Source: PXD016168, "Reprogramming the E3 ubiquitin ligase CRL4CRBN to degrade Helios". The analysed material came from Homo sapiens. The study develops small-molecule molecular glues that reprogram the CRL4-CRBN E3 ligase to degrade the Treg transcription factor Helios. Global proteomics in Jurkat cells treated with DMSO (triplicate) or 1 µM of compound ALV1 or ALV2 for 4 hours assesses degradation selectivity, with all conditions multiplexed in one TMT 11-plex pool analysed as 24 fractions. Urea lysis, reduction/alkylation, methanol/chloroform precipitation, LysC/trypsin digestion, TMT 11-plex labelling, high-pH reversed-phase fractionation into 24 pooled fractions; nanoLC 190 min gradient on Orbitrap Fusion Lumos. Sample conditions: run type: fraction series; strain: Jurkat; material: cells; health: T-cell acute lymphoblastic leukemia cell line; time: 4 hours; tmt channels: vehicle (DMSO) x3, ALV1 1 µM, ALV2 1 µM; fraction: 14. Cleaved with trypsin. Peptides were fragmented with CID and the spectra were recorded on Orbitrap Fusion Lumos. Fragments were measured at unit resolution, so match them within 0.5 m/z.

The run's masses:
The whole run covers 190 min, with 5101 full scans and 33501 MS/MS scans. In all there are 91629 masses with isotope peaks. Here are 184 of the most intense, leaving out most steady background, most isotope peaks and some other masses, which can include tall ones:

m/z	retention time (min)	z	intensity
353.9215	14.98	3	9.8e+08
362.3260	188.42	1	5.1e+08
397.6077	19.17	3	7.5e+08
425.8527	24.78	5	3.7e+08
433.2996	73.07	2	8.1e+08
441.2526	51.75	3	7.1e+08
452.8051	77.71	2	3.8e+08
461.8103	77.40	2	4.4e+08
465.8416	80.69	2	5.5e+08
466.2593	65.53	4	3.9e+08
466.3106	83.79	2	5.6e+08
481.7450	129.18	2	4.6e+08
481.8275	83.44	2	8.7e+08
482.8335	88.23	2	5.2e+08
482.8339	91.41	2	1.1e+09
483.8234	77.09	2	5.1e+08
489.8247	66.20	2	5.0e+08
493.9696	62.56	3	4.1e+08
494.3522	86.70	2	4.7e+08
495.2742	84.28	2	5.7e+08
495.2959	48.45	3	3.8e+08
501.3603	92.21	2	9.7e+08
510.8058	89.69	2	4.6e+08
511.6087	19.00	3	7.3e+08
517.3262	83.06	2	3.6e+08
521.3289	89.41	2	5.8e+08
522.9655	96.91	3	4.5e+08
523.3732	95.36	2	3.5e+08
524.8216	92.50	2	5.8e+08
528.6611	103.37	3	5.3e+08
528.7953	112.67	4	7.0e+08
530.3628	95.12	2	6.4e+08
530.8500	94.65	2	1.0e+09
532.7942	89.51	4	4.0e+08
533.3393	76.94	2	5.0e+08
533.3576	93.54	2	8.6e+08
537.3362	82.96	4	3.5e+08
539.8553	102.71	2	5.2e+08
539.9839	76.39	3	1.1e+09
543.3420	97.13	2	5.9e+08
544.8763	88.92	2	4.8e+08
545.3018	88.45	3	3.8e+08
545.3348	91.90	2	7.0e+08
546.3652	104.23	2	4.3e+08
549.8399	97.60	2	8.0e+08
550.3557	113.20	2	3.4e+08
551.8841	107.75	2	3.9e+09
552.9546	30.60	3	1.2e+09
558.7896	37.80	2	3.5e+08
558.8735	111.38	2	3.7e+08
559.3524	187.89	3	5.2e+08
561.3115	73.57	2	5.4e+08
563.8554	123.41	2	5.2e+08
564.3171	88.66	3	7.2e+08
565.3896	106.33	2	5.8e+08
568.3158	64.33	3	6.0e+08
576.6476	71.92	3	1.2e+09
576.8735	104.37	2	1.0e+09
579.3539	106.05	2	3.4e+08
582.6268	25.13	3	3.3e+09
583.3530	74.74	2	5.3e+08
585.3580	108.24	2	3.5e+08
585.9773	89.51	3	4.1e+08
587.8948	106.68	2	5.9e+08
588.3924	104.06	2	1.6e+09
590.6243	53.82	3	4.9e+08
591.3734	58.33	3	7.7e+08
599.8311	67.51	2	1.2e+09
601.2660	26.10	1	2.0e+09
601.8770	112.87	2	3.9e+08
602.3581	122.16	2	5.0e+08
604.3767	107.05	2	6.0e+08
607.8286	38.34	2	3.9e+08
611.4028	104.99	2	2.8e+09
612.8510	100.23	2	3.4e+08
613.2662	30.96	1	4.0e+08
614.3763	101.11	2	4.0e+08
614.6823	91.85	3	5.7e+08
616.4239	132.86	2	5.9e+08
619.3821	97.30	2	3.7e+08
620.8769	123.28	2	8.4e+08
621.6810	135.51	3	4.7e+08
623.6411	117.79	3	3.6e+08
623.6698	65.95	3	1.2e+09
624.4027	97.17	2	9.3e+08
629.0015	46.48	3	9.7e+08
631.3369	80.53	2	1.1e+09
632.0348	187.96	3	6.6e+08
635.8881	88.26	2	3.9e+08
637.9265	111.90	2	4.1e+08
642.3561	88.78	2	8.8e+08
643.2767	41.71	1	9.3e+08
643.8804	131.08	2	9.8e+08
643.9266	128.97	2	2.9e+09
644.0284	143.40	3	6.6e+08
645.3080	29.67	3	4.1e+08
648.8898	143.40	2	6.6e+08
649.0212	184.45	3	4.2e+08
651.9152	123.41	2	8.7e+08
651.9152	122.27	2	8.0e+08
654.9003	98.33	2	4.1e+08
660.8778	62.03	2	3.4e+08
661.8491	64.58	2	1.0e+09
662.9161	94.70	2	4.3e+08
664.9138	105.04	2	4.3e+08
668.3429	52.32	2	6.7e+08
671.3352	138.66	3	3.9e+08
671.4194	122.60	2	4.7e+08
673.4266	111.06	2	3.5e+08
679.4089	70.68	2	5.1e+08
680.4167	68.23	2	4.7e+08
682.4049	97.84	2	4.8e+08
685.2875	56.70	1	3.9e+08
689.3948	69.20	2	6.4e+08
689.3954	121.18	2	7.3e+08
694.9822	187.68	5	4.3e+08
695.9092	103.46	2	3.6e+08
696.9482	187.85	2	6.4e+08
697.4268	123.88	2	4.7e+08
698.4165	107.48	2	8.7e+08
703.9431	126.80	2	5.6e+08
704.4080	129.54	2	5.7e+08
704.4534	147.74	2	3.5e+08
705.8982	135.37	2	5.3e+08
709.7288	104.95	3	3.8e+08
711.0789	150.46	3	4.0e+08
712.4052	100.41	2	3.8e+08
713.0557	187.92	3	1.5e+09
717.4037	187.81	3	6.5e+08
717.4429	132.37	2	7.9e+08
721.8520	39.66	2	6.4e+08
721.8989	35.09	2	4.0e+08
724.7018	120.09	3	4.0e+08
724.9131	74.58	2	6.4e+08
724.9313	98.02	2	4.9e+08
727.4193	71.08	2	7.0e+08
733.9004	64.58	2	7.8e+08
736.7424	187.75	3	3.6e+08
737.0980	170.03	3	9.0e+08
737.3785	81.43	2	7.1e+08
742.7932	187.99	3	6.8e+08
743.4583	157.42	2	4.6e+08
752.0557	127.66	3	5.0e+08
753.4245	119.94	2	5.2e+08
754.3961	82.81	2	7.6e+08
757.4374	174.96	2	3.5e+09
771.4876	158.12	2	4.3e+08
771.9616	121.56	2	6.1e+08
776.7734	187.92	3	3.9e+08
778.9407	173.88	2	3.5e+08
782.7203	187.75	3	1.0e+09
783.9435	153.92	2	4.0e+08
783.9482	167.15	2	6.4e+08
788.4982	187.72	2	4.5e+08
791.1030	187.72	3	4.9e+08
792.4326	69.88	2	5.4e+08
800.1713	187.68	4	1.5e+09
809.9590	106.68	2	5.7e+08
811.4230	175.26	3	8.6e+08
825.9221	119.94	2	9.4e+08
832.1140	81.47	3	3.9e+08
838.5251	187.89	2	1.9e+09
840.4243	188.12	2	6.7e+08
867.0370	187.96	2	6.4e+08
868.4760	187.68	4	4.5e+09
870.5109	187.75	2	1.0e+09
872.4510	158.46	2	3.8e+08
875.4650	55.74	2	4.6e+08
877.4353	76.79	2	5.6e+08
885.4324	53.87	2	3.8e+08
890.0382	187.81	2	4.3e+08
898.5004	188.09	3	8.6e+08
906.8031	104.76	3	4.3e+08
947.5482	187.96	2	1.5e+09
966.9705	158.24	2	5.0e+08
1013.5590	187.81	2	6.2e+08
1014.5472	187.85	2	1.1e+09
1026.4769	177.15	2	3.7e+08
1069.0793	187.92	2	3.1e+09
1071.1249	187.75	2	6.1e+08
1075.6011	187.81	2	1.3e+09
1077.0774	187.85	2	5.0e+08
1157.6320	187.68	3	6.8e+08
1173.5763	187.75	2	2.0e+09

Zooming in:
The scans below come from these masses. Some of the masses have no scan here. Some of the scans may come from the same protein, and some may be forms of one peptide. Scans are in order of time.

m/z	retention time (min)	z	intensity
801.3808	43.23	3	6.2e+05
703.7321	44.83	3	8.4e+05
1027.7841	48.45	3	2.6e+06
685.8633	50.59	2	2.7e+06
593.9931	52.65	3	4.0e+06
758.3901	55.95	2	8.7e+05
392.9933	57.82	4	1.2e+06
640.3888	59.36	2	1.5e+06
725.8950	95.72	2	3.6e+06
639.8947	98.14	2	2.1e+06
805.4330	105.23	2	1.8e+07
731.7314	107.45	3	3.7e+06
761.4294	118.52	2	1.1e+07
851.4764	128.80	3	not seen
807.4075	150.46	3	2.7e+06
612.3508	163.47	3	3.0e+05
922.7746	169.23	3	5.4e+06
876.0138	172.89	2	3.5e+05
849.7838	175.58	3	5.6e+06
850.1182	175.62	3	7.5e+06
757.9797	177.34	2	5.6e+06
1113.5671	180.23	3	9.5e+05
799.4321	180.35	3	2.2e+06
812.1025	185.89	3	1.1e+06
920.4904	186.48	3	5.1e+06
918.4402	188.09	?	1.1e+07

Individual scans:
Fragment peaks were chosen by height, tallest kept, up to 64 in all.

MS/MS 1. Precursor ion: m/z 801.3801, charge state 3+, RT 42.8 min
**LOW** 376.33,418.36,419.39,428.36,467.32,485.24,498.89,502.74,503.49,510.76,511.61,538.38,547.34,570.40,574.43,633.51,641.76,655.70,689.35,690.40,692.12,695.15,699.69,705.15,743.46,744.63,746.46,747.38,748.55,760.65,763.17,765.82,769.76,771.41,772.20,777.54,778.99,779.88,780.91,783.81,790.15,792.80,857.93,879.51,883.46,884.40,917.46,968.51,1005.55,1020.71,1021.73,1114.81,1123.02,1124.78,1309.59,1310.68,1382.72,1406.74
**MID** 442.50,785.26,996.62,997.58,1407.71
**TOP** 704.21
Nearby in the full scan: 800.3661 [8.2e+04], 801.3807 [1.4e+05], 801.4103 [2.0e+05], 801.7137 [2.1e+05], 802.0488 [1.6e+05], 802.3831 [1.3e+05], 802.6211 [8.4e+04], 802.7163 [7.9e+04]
Peaks accounted for: 1406.74 y_12, 704.21 y_12(2+), 760.65 y_13(2+), 689.35 b_4, 746.46 b_5, 883.46 b_6, 442.50 b_6(2+), 996.62 b_7, 498.89 b_7(2+), 428.36 b_2-NH3, 690.40 b_4 isotope, 884.40 b_6 isotope, 997.58 b_7 isotope
First choice: [+229.1629]-SQEDGHIPPGYISQEAC[+57.0215]ER - 99%
Protein: TRIO and F-actin-binding protein (TRIOBP, Q9H2D6)

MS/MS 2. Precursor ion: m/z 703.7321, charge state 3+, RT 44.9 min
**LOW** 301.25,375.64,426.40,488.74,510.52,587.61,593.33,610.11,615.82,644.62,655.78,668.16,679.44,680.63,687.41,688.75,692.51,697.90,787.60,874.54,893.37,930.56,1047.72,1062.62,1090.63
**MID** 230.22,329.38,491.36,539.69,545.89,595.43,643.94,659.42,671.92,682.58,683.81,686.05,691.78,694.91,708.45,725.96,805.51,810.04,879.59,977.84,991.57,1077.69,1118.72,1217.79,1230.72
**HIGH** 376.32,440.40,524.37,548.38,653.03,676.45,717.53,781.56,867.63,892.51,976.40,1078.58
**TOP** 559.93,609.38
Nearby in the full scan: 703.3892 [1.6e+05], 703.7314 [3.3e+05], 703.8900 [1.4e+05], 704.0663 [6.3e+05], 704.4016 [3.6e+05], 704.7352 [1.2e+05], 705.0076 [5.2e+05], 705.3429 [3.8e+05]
Peaks accounted for: 376.32 y_1, 491.36 y_2, 548.38 y_3, 676.45 y_4, 805.51 y_5, 892.51 y_6, 991.57 y_7, 1062.62 y_8, 1230.72 y_10, 615.82 y_10(2+), 680.63 y_11(2+), 587.61 b_1, 879.59 b_3, 440.40 b_3(2+), 1047.72 b_5, 524.37 b_5(2+), 1118.72 b_6, 559.93 b_6(2+), 1217.79 b_7, 609.38 b_7(2+), 653.03 b_8(2+), 717.53 b_9(2+), 781.56 b_10(2+), 810.04 b_11(2+), 867.63 b_12(2+), 659.42 y_4-NH3, 787.60 y_5-H2O, 874.54 y_6-H2O, 643.94 b_8-H2O(2+), 708.45 b_9-H2O(2+), 697.90 parent-H2O(3+), 893.37 y_6 isotope
First choice: [+229.1629]-K[+229.1629]YEPAAVSEQGDK[+229.1629] - 99%
Protein: Sodium/potassium-transporting ATPase subunit alpha-1 (ATP1A1, P05023)

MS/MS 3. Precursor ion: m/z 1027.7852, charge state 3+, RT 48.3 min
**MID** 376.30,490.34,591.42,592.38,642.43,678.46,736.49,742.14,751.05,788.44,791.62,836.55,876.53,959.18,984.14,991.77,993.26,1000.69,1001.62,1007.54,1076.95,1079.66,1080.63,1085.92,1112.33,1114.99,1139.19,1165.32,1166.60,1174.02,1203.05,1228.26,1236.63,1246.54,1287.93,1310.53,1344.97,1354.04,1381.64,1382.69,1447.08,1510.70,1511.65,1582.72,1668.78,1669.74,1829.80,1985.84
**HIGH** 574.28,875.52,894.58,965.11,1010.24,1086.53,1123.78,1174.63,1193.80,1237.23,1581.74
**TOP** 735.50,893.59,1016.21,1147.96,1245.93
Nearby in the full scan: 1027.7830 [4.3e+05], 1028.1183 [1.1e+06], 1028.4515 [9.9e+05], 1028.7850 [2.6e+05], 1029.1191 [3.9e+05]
Peaks accounted for: 376.30 y_1, 490.34 y_2, 591.42 y_3, 678.46 y_4, 735.50 y_5, 836.55 y_6, 893.59 y_7, 1079.66 y_8, 1166.60 y_9, 751.05 y_12(2+), 1829.80 y_15, 1076.95 y_18(2+), 1112.33 y_19(2+), 1147.96 y_20(2+), 1310.53 y_23(2+), 1447.08 y_26(2+), 965.11 y_26(3+), 788.44 b_7, 1381.64 b_13, 1510.70 b_14, 1581.74 b_15, 791.62 b_15(2+), 1668.78 b_16, 1123.78 b_21(2+), 1174.02 b_22(2+), 875.52 y_7-H2O, 574.28 b_5-H2O, 1985.84 b_19-NH3, 1085.92 b_20-H2O(2+), 1193.80 b_23-H2O(2+), 742.14 y_19(3+) or y_12-H2O(2+), 1236.63 y_22-H2O(2+) or y_10-NH3, 1245.93 y_22(2+) or b_24(2+), 736.49 y_5 isotope, 894.58 y_7 isotope, 1080.63 y_8 isotope, 1511.65 b_14 isotope, 1582.72 b_15 isotope, 1669.74 b_16 isotope
First choice: [+42.0106]-M[+15.9949]EGSEPVAAHQGEEASC[+57.0215]SSWGTGSTNK[+229.1629] - 99%
Protein: Ubiquitin-like modifier-activating enzyme 6 (UBA6, A0AVT1)

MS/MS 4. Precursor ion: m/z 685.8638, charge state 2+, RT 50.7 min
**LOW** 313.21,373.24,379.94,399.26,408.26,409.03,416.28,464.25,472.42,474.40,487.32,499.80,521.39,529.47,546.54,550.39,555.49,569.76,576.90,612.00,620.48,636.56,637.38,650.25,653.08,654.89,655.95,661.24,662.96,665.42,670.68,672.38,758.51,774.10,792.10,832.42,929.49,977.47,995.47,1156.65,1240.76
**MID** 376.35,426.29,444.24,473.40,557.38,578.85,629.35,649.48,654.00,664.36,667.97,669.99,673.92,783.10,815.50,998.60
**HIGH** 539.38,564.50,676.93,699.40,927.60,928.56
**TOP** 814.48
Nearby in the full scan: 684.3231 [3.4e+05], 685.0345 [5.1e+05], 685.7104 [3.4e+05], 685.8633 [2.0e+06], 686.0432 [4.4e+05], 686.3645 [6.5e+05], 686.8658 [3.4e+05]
Peaks accounted for: 376.35 y_1, 539.38 y_2, 699.40 y_3, 814.48 y_4, 927.60 y_5, 464.25 y_5(2+), 998.60 y_6, 499.80 y_6(2+), 550.39 y_7(2+), 1156.65 y_8, 578.85 y_8(2+), 629.35 y_9(2+), 373.24 b_4, 444.24 b_5, 557.38 b_6, 672.38 b_7, 832.42 b_8, 995.47 b_9, 521.39 y_2-H2O, 426.29 b_5-H2O, 977.47 b_9-H2O, 416.28 a_5, 529.47 a_6, 676.93 parent-H2O(2+), 815.50 y_4 isotope, 928.56 y_5 isotope
First choice: LTGTAIDC[+57.0215]YK[+229.1629] - 99%
Protein: Pre-mRNA-splicing factor 38A (PRPF38A, Q8NAV1)

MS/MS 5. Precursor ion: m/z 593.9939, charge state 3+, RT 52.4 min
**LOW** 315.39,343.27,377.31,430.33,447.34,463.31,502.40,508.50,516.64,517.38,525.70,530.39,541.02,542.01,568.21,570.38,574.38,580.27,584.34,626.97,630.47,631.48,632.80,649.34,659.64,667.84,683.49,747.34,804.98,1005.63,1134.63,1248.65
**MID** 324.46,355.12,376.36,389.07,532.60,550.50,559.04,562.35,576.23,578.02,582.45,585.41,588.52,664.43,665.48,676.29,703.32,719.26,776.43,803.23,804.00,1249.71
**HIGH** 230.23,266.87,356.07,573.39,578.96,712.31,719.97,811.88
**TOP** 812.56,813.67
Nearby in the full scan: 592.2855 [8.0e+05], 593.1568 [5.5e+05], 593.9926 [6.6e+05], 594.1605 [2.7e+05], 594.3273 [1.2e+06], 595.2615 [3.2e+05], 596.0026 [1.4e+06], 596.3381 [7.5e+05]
Peaks accounted for: 376.36 y_1, 532.60 y_2, 266.87 y_2(2+), 324.46 y_3(2+), 776.43 y_4, 389.07 y_4(2+), 559.04 y_7(2+), 676.29 y_9(2+), 719.26 y_10(2+), 343.27 b_1, 430.33 b_2, 517.38 b_3, 664.43 b_4, 1248.65 b_9, 703.32 b_10(2+), 630.47 y_3-NH3, 377.31 y_1 isotope
First choice: [+229.1629]-ISSFPNEEDRK[+229.1629] - 99%
Protein: DNA polymerase kappa (POLK, Q9UBT6)

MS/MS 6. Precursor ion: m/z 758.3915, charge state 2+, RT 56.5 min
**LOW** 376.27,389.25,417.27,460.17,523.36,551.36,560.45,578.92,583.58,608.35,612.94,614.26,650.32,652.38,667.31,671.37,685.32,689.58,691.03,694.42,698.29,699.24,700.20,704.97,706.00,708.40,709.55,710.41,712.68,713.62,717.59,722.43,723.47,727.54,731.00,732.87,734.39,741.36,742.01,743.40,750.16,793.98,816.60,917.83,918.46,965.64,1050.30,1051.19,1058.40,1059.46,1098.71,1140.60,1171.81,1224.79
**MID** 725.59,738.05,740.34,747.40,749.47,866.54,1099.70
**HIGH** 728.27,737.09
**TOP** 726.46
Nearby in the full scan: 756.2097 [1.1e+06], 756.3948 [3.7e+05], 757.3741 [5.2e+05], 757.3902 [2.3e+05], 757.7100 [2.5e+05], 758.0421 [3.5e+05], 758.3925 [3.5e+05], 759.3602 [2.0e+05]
Peaks accounted for: 376.27 y_1, 652.38 y_3, 866.54 y_5, 965.64 y_6, 1224.79 y_8, 551.36 b_4, 650.32 b_5, 1140.60 b_9, 749.47 parent-H2O(2+)
First choice: YQC[+57.0215]VVLTEM[+15.9949]K[+229.1629] - 55%; something unlisted - 45%
Protein: Ubiquitin-like modifier-activating enzyme 6 (UBA6, A0AVT1), if the peptide is right

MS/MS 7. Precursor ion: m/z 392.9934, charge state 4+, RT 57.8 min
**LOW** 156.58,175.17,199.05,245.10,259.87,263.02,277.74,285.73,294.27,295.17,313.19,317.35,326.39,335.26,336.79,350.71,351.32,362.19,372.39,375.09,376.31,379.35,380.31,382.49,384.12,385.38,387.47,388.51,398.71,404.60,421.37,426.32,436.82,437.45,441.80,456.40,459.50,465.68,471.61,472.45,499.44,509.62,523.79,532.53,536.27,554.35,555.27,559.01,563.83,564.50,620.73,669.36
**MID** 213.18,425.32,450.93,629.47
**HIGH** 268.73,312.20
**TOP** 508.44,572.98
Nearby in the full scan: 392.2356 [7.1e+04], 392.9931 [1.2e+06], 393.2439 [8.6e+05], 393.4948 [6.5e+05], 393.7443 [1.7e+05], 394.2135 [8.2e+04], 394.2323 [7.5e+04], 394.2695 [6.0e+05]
Peaks accounted for: 175.17 y_1, 312.20 y_2, 425.32 y_3, 213.18 y_3(2+), 554.35 y_4, 277.74 y_4(2+), 669.36 y_5, 335.26 y_5(2+), 350.71 b_2(2+), 450.93 b_4(2+), 508.44 b_5(2+), 572.98 b_6(2+), 629.47 b_7(2+), 268.73 y_4-H2O(2+), 555.27 y_4 isotope
First choice: [+229.1629]-K[+229.1629]LSLDELHR - 99%
Protein: Sodium/potassium-transporting ATPase subunit alpha-1 (ATP1A1, P05023)

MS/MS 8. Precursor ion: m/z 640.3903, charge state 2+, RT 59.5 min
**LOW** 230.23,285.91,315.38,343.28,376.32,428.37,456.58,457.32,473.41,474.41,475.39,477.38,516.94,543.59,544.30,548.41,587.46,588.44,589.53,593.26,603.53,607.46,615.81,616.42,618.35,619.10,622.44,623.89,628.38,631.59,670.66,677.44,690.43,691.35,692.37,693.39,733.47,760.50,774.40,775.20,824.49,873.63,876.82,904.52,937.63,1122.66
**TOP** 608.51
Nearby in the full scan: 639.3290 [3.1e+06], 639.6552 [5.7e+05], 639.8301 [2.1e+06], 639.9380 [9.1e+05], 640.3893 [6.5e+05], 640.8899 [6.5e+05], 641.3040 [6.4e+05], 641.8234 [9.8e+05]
Peaks accounted for: 376.32 y_1, 477.38 y_2, 548.41 y_3, 677.44 y_4, 937.63 y_6, 343.28 b_1, 456.58 b_2, 904.52 b_6, 631.59 parent-H2O(2+)
First choice: [+229.1629]-IIM[+15.9949]EATK[+229.1629] - 90%
Protein: DNA polymerase kappa (POLK, Q9UBT6)

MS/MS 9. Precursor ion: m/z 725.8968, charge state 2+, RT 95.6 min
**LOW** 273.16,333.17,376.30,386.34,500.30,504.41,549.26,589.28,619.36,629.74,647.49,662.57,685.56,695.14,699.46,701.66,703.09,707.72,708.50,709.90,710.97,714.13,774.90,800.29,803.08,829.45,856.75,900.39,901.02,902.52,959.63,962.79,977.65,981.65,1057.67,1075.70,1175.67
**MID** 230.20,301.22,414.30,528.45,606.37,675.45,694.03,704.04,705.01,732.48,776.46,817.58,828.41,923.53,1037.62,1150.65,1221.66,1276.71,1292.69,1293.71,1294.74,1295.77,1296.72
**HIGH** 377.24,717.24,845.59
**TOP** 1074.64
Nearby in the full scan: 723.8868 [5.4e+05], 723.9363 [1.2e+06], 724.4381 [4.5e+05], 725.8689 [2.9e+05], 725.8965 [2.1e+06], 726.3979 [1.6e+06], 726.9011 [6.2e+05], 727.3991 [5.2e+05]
Peaks accounted for: 377.24 y_3, 549.26 y_5, 606.37 y_6, 776.46 y_8, 923.53 y_9, 1037.62 y_10, 1150.65 y_11, 301.22 b_1, 414.30 b_2, 528.45 b_3, 675.45 b_4, 732.48 b_5, 845.59 b_6, 902.52 b_7, 959.63 b_8, 1074.64 b_9, 1175.67 b_10, 1276.71 b_11, 589.28 y_6-NH3, 1057.67 b_9-NH3, 273.16 a_1, 386.34 a_2, 500.30 a_3, 647.49 a_4, 817.58 a_6, 717.24 parent-H2O(2+), 1075.70 b_9 isotope
First choice: [+229.1629]-ALNFGIGGDTTR - 99%
Protein: Platelet-activating factor acetylhydrolase IB subunit alpha2 (PAFAH1B2, P68402)

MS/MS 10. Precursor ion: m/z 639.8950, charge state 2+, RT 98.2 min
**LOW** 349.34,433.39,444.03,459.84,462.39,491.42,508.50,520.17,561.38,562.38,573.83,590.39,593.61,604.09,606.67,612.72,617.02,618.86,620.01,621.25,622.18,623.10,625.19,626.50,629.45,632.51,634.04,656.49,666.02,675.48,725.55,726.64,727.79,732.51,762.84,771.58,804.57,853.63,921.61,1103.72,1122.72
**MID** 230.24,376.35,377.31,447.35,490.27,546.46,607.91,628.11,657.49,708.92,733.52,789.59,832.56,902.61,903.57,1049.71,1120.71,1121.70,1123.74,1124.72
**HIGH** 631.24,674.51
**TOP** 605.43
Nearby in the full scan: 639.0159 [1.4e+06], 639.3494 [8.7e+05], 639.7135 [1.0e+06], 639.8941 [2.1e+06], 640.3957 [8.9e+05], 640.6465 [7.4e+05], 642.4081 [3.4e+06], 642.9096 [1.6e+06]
Peaks accounted for: 376.35 y_1, 447.35 y_2, 546.46 y_3, 674.51 y_4, 789.59 y_5, 902.61 y_6, 377.31 b_1, 490.27 b_2, 605.43 b_3, 733.52 b_4, 832.56 b_5, 656.49 y_4-H2O, 657.49 y_4-NH3, 771.58 y_5-H2O, 349.34 a_1, 462.39 a_2, 804.57 a_5, 631.24 parent-H2O(2+), 491.42 b_2 isotope, 675.48 y_4 isotope
First choice: [+229.1629]-FLDQVAK[+229.1629] - 99%
Protein: Phospholipase A-2-activating protein (PLAA, Q9Y263)

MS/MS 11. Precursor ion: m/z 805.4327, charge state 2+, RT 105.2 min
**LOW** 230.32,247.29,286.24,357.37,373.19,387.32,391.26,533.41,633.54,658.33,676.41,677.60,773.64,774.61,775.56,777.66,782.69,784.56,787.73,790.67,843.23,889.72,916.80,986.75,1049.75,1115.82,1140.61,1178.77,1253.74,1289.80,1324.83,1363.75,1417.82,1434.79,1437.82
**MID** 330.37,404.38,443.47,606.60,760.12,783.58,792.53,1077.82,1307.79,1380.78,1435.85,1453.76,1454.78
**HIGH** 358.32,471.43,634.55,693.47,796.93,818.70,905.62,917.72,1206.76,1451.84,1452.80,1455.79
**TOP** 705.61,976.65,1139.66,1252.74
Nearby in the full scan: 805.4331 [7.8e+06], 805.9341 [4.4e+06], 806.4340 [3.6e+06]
Peaks accounted for: 404.38 y_3, 533.41 y_4, 693.47 y_5, 792.53 y_6, 905.62 y_7, 976.65 y_8, 1139.66 y_9, 1252.74 y_10, 358.32 b_1, 471.43 b_2, 634.55 b_3, 705.61 b_4, 818.70 b_5, 917.72 b_6, 1077.82 b_7, 1206.76 b_8, 1307.79 b_9, 1435.85 b_10, 286.24 y_2-NH3, 387.32 y_3-NH3, 676.41 y_5-NH3, 774.61 y_6-H2O, 1289.80 b_9-H2O, 1417.82 b_10-H2O, 330.37 a_1, 443.47 a_2, 606.60 a_3, 790.67 a_5, 889.72 a_6, 1049.75 a_7, 1178.77 a_8, 796.93 parent-H2O(2+), 1140.61 y_9 isotope, 1253.74 y_10 isotope
First choice: [+229.1629]-QLYALVC[+57.0215]ETQR - 99%
Protein: 28S rRNA (cytosine-C(5))-methyltransferase (NSUN5, Q96P11)

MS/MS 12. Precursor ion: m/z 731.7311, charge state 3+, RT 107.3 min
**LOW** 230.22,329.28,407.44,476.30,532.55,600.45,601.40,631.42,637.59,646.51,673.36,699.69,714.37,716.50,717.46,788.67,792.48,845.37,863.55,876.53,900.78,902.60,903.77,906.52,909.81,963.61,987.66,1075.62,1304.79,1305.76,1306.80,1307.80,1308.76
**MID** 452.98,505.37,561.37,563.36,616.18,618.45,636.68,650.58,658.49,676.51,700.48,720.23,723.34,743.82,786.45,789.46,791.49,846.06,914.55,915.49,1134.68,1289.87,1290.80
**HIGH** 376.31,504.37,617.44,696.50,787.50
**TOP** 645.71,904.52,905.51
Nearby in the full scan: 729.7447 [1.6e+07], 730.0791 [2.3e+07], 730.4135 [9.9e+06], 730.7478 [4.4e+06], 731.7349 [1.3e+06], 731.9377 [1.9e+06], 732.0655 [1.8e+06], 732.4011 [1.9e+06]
Peaks accounted for: 376.31 y_1, 504.37 y_2, 617.44 y_3, 716.50 y_4, 876.53 y_5, 963.61 y_6, 1289.87 y_9, 645.71 y_9(2+), 631.42 b_4, 791.49 b_5, 904.52 b_6, 452.98 b_6(2+), 616.18 b_9(2+), 845.37 b_13(2+), 600.45 y_3-NH3, 650.58 b_10-H2O(2+), 900.78 b_14-H2O(2+), 505.37 y_2 isotope, 618.45 y_3 isotope, 792.48 b_5 isotope
First choice: [+229.1629]-SSQVC[+57.0215]IPQTSC[+57.0215]VLQK[+229.1629] - 99%
Protein: Cytoskeleton-associated protein 2-like (CKAP2L, Q8IYA6)

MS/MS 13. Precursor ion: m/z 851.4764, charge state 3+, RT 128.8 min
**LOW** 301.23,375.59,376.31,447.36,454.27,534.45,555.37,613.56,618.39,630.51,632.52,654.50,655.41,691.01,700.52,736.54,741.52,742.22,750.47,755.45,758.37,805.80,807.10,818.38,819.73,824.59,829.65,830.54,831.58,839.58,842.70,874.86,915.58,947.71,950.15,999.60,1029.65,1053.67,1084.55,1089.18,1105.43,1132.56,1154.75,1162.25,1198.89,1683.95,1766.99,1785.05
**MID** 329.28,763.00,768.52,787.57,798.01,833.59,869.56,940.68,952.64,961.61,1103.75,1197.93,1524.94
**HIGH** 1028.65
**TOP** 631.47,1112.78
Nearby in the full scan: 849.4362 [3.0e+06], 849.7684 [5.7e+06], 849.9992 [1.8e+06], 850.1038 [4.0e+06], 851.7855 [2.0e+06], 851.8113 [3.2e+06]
Peaks accounted for: 376.31 y_1, 447.36 y_2, 534.45 y_3, 631.47 y_4, 768.52 y_5, 869.56 y_6, 940.68 y_7, 1154.75 y_9, 1524.94 y_13, 763.00 y_13(2+), 819.73 y_14(2+), 950.15 y_16(2+), 999.60 y_17(2+), 1112.78 y_19(2+), 329.28 b_1, 555.37 b_3, 654.50 b_4, 755.45 b_5, 915.58 b_6, 1028.65 b_7, 807.10 b_13(2+), 1683.95 b_14, 842.70 b_14(2+), 1785.05 b_15, 961.61 b_16(2+), 1089.18 b_19(2+), 1103.75 y_19-H2O(2+), 691.01 b_11-H2O(2+), 741.52 b_12-H2O(2+), 798.01 b_13-H2O(2+), 833.59 b_14-H2O(2+), 1766.99 b_15-H2O, 952.64 b_16-H2O(2+), 301.23 a_1, 750.47 b_12(2+) or y_5-H2O, 632.52 y_4 isotope, 1029.65 b_7 isotope
First choice: [+229.1629]-VPEVTC[+57.0215]IPTTATLATHPSAK[+229.1629] - 99%
Protein: Zinc fingers and homeoboxes protein 3 (ZHX3, Q9H4I2)

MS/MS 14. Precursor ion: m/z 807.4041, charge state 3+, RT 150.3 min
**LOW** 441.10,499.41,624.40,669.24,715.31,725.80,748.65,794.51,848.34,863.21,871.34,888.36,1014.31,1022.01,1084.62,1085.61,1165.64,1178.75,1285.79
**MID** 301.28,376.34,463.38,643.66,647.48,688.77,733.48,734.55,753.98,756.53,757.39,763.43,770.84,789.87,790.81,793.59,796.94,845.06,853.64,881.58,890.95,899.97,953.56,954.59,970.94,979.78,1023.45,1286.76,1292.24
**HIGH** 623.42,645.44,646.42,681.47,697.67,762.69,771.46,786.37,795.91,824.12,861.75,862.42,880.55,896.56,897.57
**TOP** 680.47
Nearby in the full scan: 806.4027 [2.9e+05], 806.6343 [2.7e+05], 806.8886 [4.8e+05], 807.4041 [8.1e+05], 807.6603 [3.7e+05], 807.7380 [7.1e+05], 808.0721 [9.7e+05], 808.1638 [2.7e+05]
Peaks accounted for: 376.34 y_1, 463.38 y_2, 623.42 y_3, 680.47 y_4, 793.59 y_5, 880.55 y_6, 441.10 y_6(2+), 1084.62 y_8, 734.55 y_12(2+), 762.69 y_13(2+), 888.36 y_15(2+), 301.28 b_1, 499.41 b_3, 733.48 b_5, 896.56 b_6, 953.56 b_7, 1165.64 b_9, 697.67 b_12(2+), 770.84 b_13(2+), 871.34 b_15(2+), 979.78 b_17(2+), 753.98 y_13-H2O(2+), 1014.31 b_18-H2O(2+), 624.40 y_3 isotope, 681.47 y_4 isotope, 794.51 y_5 isotope, 881.58 y_6 isotope, 954.59 b_7 isotope
First choice: [+229.1629]-APTFSYGPDGNGFSLGC[+57.0215]SK[+229.1629] - 99%
Protein: Palmitoyltransferase ZDHHC20 (ZDHHC20, Q5W0Z9)

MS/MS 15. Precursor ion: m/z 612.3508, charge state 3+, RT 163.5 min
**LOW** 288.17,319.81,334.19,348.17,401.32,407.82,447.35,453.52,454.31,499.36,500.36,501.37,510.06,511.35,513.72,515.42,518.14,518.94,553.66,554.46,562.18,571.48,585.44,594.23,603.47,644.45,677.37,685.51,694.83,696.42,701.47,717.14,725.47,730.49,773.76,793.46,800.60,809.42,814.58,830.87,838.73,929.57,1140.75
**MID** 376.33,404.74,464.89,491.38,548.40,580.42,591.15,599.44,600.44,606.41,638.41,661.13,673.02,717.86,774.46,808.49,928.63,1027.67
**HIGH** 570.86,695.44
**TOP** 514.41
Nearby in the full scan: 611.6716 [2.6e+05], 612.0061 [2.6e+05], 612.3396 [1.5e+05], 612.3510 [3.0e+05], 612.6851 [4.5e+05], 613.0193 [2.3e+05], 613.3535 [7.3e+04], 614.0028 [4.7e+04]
Peaks accounted for: 376.33 y_1, 808.49 y_5, 404.74 y_5(2+), 454.31 y_6(2+), 661.13 y_10(2+), 928.63 b_6, 464.89 b_6(2+), 1027.67 b_7, 514.41 b_7(2+), 606.41 parent-H2O(3+), 809.42 y_5 isotope, 929.57 b_6 isotope
First choice: [+229.1629]-Q[+0.9840]RGDQLVPFSTK[+229.1629] - 35%; something unlisted - 65%
Protein: Transmembrane protein 43 (TMEM43, Q9BTV4), if the peptide is right

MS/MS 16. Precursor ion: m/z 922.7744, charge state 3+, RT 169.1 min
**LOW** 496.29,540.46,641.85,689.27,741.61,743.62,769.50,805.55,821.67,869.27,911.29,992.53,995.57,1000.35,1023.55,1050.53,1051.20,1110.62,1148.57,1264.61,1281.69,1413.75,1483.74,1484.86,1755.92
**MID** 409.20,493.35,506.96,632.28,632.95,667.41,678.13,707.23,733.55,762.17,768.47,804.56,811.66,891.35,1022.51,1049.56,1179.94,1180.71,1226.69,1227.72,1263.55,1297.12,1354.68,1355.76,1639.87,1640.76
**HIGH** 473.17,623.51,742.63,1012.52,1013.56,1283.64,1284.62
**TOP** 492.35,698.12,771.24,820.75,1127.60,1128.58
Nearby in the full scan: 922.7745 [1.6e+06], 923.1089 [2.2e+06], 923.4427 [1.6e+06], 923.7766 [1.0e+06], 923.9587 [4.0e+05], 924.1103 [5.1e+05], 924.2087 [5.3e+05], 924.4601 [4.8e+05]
Peaks accounted for: 409.20 y_3, 496.29 y_4, 667.41 y_6, 768.47 y_7, 1012.52 y_9, 506.96 y_9(2+), 1127.60 y_10, 1226.69 y_11, 1283.64 y_12, 1354.68 y_13, 678.13 y_13(2+), 492.35 b_2, 804.56 b_6, 1022.51 b_8, 540.46 b_9(2+), 1281.69 b_11, 707.23 b_12(2+), 1483.74 b_13, 742.63 b_13(2+), 771.24 b_14(2+), 1639.87 b_15, 820.75 b_15(2+), 1000.35 b_18(2+), 1179.94 b_22(2+), 995.57 y_9-NH3, 1110.62 y_10-NH3, 698.12 b_12-H2O(2+), 762.17 b_14-H2O(2+), 811.66 b_15-H2O(2+), 869.27 b_16-H2O(2+), 733.55 b_5 or b_13-H2O(2+), 493.35 b_2 isotope, 769.50 y_7 isotope, 805.55 b_6 isotope, 1013.56 y_9 isotope, 1023.55 b_8 isotope, 1128.58 y_10 isotope, 1227.72 y_11 isotope, 1284.62 y_12 isotope, 1355.76 y_13 isotope, 1484.86 b_13 isotope, 1640.76 b_15 isotope
First choice: [+229.1629]-YVPGSASMGTTMAGVDPFTGNSAYR - 99%
Protein: Phospholipase A-2-activating protein (PLAA, Q9Y263)

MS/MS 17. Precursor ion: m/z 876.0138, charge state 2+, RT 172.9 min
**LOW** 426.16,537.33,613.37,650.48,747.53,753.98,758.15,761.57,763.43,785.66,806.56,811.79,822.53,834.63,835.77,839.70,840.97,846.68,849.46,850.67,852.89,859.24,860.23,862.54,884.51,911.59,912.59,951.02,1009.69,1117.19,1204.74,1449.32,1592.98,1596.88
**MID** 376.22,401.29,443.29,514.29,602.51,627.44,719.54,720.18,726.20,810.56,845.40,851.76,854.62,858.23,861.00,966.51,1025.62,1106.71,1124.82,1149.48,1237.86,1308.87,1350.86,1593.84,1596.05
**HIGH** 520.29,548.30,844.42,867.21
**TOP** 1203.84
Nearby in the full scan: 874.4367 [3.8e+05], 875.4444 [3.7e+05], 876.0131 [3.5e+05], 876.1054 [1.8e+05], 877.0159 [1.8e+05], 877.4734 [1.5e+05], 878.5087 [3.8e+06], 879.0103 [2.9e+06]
Peaks accounted for: 443.29 y_4, 514.29 y_5, 839.70 y_8, 1009.69 y_10, 1106.71 y_11, 1203.84 y_12, 602.51 y_12(2+), 1350.86 y_13, 401.29 b_2, 548.30 b_3, 912.59 b_7, 1025.62 b_8, 1124.82 b_9, 1237.86 b_10, 1308.87 b_11, 822.53 y_8-NH3, 520.29 a_3, 627.44 y_6 or b_4-H2O, 867.21 parent-H2O(2+), 1204.74 y_12 isotope
First choice: [+229.1629]-GNFPPGLLVIAPGNR - 99%
Protein: Zinc fingers and homeoboxes protein 3 (ZHX3, Q9H4I2)

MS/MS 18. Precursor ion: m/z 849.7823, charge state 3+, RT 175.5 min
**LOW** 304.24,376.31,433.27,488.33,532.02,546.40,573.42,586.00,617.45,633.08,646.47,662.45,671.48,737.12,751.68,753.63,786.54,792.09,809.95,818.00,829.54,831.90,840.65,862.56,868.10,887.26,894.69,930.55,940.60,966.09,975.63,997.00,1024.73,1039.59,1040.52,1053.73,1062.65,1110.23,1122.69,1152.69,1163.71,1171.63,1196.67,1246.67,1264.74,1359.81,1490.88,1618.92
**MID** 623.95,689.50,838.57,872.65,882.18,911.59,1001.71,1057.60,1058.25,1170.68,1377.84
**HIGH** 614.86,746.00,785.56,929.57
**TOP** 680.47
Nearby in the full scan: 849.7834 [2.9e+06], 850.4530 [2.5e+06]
Peaks accounted for: 304.24 y_2, 433.27 y_3, 546.40 y_4, 617.45 y_5, 785.56 y_7, 872.65 y_8, 929.57 y_9, 1057.60 y_10, 1170.68 y_11, 586.00 y_11(2+), 646.47 b_4, 862.56 b_6, 975.63 b_7, 1062.65 b_8, 1163.71 b_9, 1264.74 b_10, 1377.84 b_11, 689.50 b_11(2+), 1490.88 b_12, 746.00 b_12(2+), 1618.92 b_13, 809.95 b_13(2+), 838.57 b_14(2+), 882.18 b_15(2+), 966.09 b_17(2+), 1001.71 b_18(2+), 1058.25 b_19(2+), 1122.69 b_20(2+), 671.48 y_6-NH3, 911.59 y_9-H2O, 1039.59 y_10-H2O, 1152.69 y_11-H2O, 1246.67 b_10-H2O, 1359.81 b_11-H2O, 680.47 b_11-H2O(2+), 737.12 b_12-H2O(2+), 829.54 b_14-H2O(2+), 786.54 y_7 isotope, 1040.52 y_10-H2O isotope, 1171.63 y_11 isotope
First choice: [+229.1629]-SDITSELSTTIIQGSPAALEER - 99%
Protein: Centrosomal protein of 192 kDa (CEP192, Q8TEP8)

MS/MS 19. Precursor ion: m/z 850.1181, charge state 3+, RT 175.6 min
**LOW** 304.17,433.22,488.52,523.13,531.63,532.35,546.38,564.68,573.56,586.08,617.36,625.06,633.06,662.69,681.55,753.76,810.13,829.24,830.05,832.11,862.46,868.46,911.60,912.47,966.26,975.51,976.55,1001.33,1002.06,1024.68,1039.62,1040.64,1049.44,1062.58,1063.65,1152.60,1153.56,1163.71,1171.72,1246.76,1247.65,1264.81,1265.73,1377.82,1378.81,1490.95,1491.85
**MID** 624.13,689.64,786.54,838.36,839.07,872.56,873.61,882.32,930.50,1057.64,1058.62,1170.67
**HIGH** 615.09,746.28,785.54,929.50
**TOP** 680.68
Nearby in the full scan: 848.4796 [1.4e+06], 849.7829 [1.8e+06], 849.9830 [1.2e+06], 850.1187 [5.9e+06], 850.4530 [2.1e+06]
Peaks accounted for: 304.17 y_2, 433.22 y_3, 546.38 y_4, 617.36 y_5, 785.54 y_7, 872.56 y_8, 929.50 y_9, 1057.64 y_10, 1170.67 y_11, 586.08 y_11(2+), 1002.06 y_19(2+), 862.46 b_6, 975.51 b_7, 1062.58 b_8, 1163.71 b_9, 1264.81 b_10, 1377.82 b_11, 689.64 b_11(2+), 1490.95 b_12, 746.28 b_12(2+), 810.13 b_13(2+), 838.36 b_14(2+), 882.32 b_15(2+), 966.26 b_17(2+), 911.60 y_9-H2O, 1039.62 y_10-H2O, 1040.64 y_10-NH3, 1265.73 y_12-H2O, 1246.76 b_10-H2O, 680.68 b_11-H2O(2+), 786.54 y_7 isotope, 912.47 y_9-H2O isotope, 976.55 b_7 isotope, 1063.65 b_8 isotope, 1171.72 y_11 isotope, 1247.65 b_10-H2O isotope
First choice: [+229.1629]-SDITSELSTTIIQGSPAALEER at M+1 - 99%
Protein: Centrosomal protein of 192 kDa (CEP192, Q8TEP8)

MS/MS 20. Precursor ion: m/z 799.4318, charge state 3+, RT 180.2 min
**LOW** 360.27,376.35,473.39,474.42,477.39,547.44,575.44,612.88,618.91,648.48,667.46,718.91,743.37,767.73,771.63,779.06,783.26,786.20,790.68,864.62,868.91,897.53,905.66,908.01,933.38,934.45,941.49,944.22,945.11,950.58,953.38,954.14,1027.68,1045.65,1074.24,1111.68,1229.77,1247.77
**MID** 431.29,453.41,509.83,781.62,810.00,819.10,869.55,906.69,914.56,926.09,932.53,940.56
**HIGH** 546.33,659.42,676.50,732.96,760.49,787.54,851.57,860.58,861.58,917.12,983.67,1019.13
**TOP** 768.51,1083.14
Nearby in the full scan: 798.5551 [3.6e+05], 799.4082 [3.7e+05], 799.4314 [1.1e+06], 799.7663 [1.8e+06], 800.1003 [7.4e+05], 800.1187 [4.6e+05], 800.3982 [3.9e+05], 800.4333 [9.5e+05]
Peaks accounted for: 360.27 y_3, 431.29 y_4, 546.33 y_5, 659.42 y_6, 760.49 y_7, 861.58 y_8, 932.53 y_9, 1045.65 y_10, 1247.77 y_12, 905.66 b_6, 453.41 b_6(2+), 509.83 b_7(2+), 618.91 b_9(2+), 676.50 b_10(2+), 732.96 b_11(2+), 768.51 b_12(2+), 819.10 b_13(2+), 869.55 b_14(2+), 926.09 b_15(2+), 983.67 b_16(2+), 1019.13 b_17(2+), 1083.14 b_18(2+), 1111.68 b_19(2+), 914.56 y_9-H2O, 667.46 b_10-H2O(2+), 810.00 b_13-H2O(2+), 860.58 b_14-H2O(2+), 917.12 b_15-H2O(2+), 1074.24 b_18-H2O(2+), 547.44 y_5 isotope, 933.38 y_9 isotope
First choice: [+229.1629]-HPQTIVLMSDLATTLDAQGR - 99%
Protein: Tetratricopeptide repeat protein 19, mitochondrial (TTC19, Q6DKK2)

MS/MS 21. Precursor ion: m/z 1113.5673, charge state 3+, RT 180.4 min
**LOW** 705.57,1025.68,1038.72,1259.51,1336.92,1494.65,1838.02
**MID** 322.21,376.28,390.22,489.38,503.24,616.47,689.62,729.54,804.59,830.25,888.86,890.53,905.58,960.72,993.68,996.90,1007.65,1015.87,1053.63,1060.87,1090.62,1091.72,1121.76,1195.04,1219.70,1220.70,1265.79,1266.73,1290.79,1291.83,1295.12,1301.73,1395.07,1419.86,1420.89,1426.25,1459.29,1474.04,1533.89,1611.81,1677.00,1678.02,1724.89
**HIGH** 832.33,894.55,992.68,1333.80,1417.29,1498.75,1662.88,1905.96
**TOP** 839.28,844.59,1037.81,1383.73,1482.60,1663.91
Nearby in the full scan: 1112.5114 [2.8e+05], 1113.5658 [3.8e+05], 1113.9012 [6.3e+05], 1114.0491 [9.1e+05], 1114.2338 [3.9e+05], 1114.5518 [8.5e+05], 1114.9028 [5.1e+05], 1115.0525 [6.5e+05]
Peaks accounted for: 376.28 y_1, 489.38 y_2, 689.62 y_4, 804.59 y_5, 905.58 y_6, 992.68 y_7, 1265.79 y_9, 1336.92 y_10, 1677.00 y_13, 839.28 y_13(2+), 960.72 y_15(2+), 1060.87 y_17(2+), 705.57 b_4, 890.53 b_6, 1090.62 b_8, 1219.70 b_9, 1290.79 b_10, 1419.86 b_11, 1533.89 b_12, 1662.88 b_13, 832.33 b_13(2+), 1037.81 b_17(2+), 1482.60 b_25(2+), 894.55 y_14-H2O(2+), 993.68 y_7 isotope, 1091.72 b_8 isotope, 1266.73 y_9 isotope, 1420.89 b_11 isotope, 1663.91 b_13 isotope, 1678.02 y_13 isotope
First choice: [+229.1629]-FQLSGQSIEAENEPENAC[+57.0215]LSTDSLIK[+229.1629] - 99%
Protein: Centrosomal protein of 192 kDa (CEP192, Q8TEP8)

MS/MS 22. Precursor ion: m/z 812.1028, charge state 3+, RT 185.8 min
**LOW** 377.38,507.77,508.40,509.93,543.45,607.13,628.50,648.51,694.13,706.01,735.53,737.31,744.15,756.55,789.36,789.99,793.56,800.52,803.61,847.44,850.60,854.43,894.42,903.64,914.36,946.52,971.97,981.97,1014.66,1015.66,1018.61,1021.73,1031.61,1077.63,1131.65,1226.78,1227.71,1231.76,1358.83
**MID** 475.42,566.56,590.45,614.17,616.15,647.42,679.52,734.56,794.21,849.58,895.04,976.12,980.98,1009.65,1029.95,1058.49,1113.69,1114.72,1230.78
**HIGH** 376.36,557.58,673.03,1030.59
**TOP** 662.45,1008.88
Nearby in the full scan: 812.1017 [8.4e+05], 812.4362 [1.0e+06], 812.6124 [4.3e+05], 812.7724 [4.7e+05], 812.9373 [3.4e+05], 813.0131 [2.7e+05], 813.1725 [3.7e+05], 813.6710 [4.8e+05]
Peaks accounted for: 376.36 y_1, 475.42 y_2, 590.45 y_3, 647.42 y_4, 734.56 y_5, 849.58 y_6, 1077.63 y_8, 803.61 y_13(2+), 628.50 b_4, 1014.66 b_8, 1113.69 b_9, 557.58 b_9(2+), 1226.78 b_10, 614.17 b_10(2+), 679.52 b_11(2+), 793.56 b_13(2+), 980.98 b_17(2+), 1029.95 b_18(2+), 377.38 y_1 isotope, 648.51 y_4 isotope, 735.53 y_5 isotope, 850.60 y_6 isotope, 1227.71 b_10 isotope
First choice: [+229.1629]-DVIANSNAVLMDLDSGDVK[+229.1629] - 99%
Protein: Roquin-2 (RC3H2, Q9HBD1)

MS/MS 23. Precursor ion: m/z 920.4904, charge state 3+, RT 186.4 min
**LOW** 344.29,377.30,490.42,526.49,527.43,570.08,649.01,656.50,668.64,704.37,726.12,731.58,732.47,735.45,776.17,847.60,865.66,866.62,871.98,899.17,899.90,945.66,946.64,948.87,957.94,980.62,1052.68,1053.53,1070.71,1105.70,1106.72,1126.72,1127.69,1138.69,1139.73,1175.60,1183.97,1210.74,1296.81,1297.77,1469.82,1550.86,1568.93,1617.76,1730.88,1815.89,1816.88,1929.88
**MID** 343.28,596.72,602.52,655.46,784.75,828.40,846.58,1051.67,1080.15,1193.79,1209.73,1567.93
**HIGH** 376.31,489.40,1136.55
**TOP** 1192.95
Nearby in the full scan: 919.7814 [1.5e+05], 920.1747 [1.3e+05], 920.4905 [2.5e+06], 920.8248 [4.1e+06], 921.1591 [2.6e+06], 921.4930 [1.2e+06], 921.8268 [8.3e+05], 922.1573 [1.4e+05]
Peaks accounted for: 376.31 y_1, 489.40 y_2, 602.52 y_3, 731.58 y_4, 846.58 y_5, 945.66 y_6, 1105.70 y_7, 1550.86 y_12, 343.28 b_1, 527.43 b_3, 655.46 b_4, 865.66 b_6, 980.62 b_7, 1051.67 b_8, 1138.69 b_9, 1209.73 b_10, 1296.81 b_11, 649.01 b_11(2+), 1567.93 b_14, 784.75 b_14(2+), 828.40 b_15(2+), 1136.55 b_20(2+), 1192.95 b_21(2+), 1175.60 y_8-NH3, 726.12 b_13-H2O(2+), 899.17 b_16-H2O(2+), 1070.71 b_19-H2O(2+), 596.72 y_8(2+) or b_10-H2O(2+), 377.30 y_1 isotope, 490.42 y_2 isotope, 656.50 b_4 isotope, 946.64 y_6 isotope, 1052.68 b_8 isotope, 1106.72 y_7 isotope, 1139.73 b_9 isotope, 1210.74 b_10 isotope, 1297.77 b_11 isotope, 1568.93 b_14 isotope
First choice: [+229.1629]-IPSQPLDASASGDVSC[+57.0215]VDEILK[+229.1629] - 99%
Protein: AF4/FMR2 family member 4 (AFF4, Q9UHB7)

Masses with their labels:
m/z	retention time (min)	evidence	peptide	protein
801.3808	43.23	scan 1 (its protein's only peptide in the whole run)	[+229.1629]-SQEDGHIPPGYISQEAC[+57.0215]ER	TRIOBP (rests on one peptide)
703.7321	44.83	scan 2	[+229.1629]-K[+229.1629]YEPAAVSEQGDK[+229.1629]	ATP1A1
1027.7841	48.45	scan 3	[+42.0106]-M[+15.9949]EGSEPVAAHQGEEASC[+57.0215]SSWGTGSTNK[+229.1629]	UBA6
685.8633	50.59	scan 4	LTGTAIDC[+57.0215]YK[+229.1629]	PRPF38A
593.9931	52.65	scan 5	[+229.1629]-ISSFPNEEDRK[+229.1629]	POLK
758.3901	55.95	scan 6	YQC[+57.0215]VVLTEM[+15.9949]K[+229.1629] (uncertain)	UBA6, if the peptide is right
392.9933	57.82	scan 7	[+229.1629]-K[+229.1629]LSLDELHR	ATP1A1
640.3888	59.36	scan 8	[+229.1629]-IIM[+15.9949]EATK[+229.1629]	POLK
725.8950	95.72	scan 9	[+229.1629]-ALNFGIGGDTTR	PAFAH1B2
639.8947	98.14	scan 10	[+229.1629]-FLDQVAK[+229.1629]	PLAA
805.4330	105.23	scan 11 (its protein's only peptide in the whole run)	[+229.1629]-QLYALVC[+57.0215]ETQR	NSUN5 (rests on one peptide)
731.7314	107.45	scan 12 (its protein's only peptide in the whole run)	[+229.1629]-SSQVC[+57.0215]IPQTSC[+57.0215]VLQK[+229.1629]	CKAP2L (rests on one peptide)
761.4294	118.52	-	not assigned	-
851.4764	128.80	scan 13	[+229.1629]-VPEVTC[+57.0215]IPTTATLATHPSAK[+229.1629]	ZHX3
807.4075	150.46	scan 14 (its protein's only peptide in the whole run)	[+229.1629]-APTFSYGPDGNGFSLGC[+57.0215]SK[+229.1629]	ZDHHC20 (rests on one peptide)
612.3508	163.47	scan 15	[+229.1629]-Q[+0.9840]RGDQLVPFSTK[+229.1629] (only a guess)	TMEM43, if the peptide is right
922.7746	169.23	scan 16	[+229.1629]-YVPGSASMGTTMAGVDPFTGNSAYR	PLAA
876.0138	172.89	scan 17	[+229.1629]-GNFPPGLLVIAPGNR	ZHX3
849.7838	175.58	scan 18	[+229.1629]-SDITSELSTTIIQGSPAALEER	CEP192
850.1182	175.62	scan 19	[+229.1629]-SDITSELSTTIIQGSPAALEER at M+1	CEP192
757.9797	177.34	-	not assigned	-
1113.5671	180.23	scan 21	[+229.1629]-FQLSGQSIEAENEPENAC[+57.0215]LSTDSLIK[+229.1629]	CEP192
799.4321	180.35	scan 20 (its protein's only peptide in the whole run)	[+229.1629]-HPQTIVLMSDLATTLDAQGR	TTC19 (rests on one peptide)
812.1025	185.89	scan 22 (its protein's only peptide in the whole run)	[+229.1629]-DVIANSNAVLMDLDSGDVK[+229.1629]	RC3H2 (rests on one peptide)
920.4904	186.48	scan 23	[+229.1629]-IPSQPLDASASGDVSC[+57.0215]VDEILK[+229.1629]	AFF4
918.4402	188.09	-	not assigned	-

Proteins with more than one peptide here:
- Scans 2 and 7: 2 peptides of Sodium/potassium-transporting ATPase subunit alpha-1 (ATP1A1, P05023). These scans cover residues 9-21 and 45-53 of its 1023 residues.
- Scans 5 and 8: 2 peptides of DNA polymerase kappa (POLK, Q9UBT6). These scans cover residues 39-45 and 513-523 of its 870 residues.
- Scans 10 and 16: 2 peptides of Phospholipase A-2-activating protein (PLAA, Q9Y263). These scans cover residues 443-449 and 500-524 of its 795 residues.
- Scans 13 and 17: 2 peptides of Zinc fingers and homeoboxes protein 3 (ZHX3, Q9H4I2). These scans cover residues 582-601 and 833-847 of its 956 residues.
- Scans 18, 19 and 21: 2 peptides of Centrosomal protein of 192 kDa (CEP192, Q8TEP8). These scans cover residues 1064-1085 and 2384-2409 of its 2537 residues.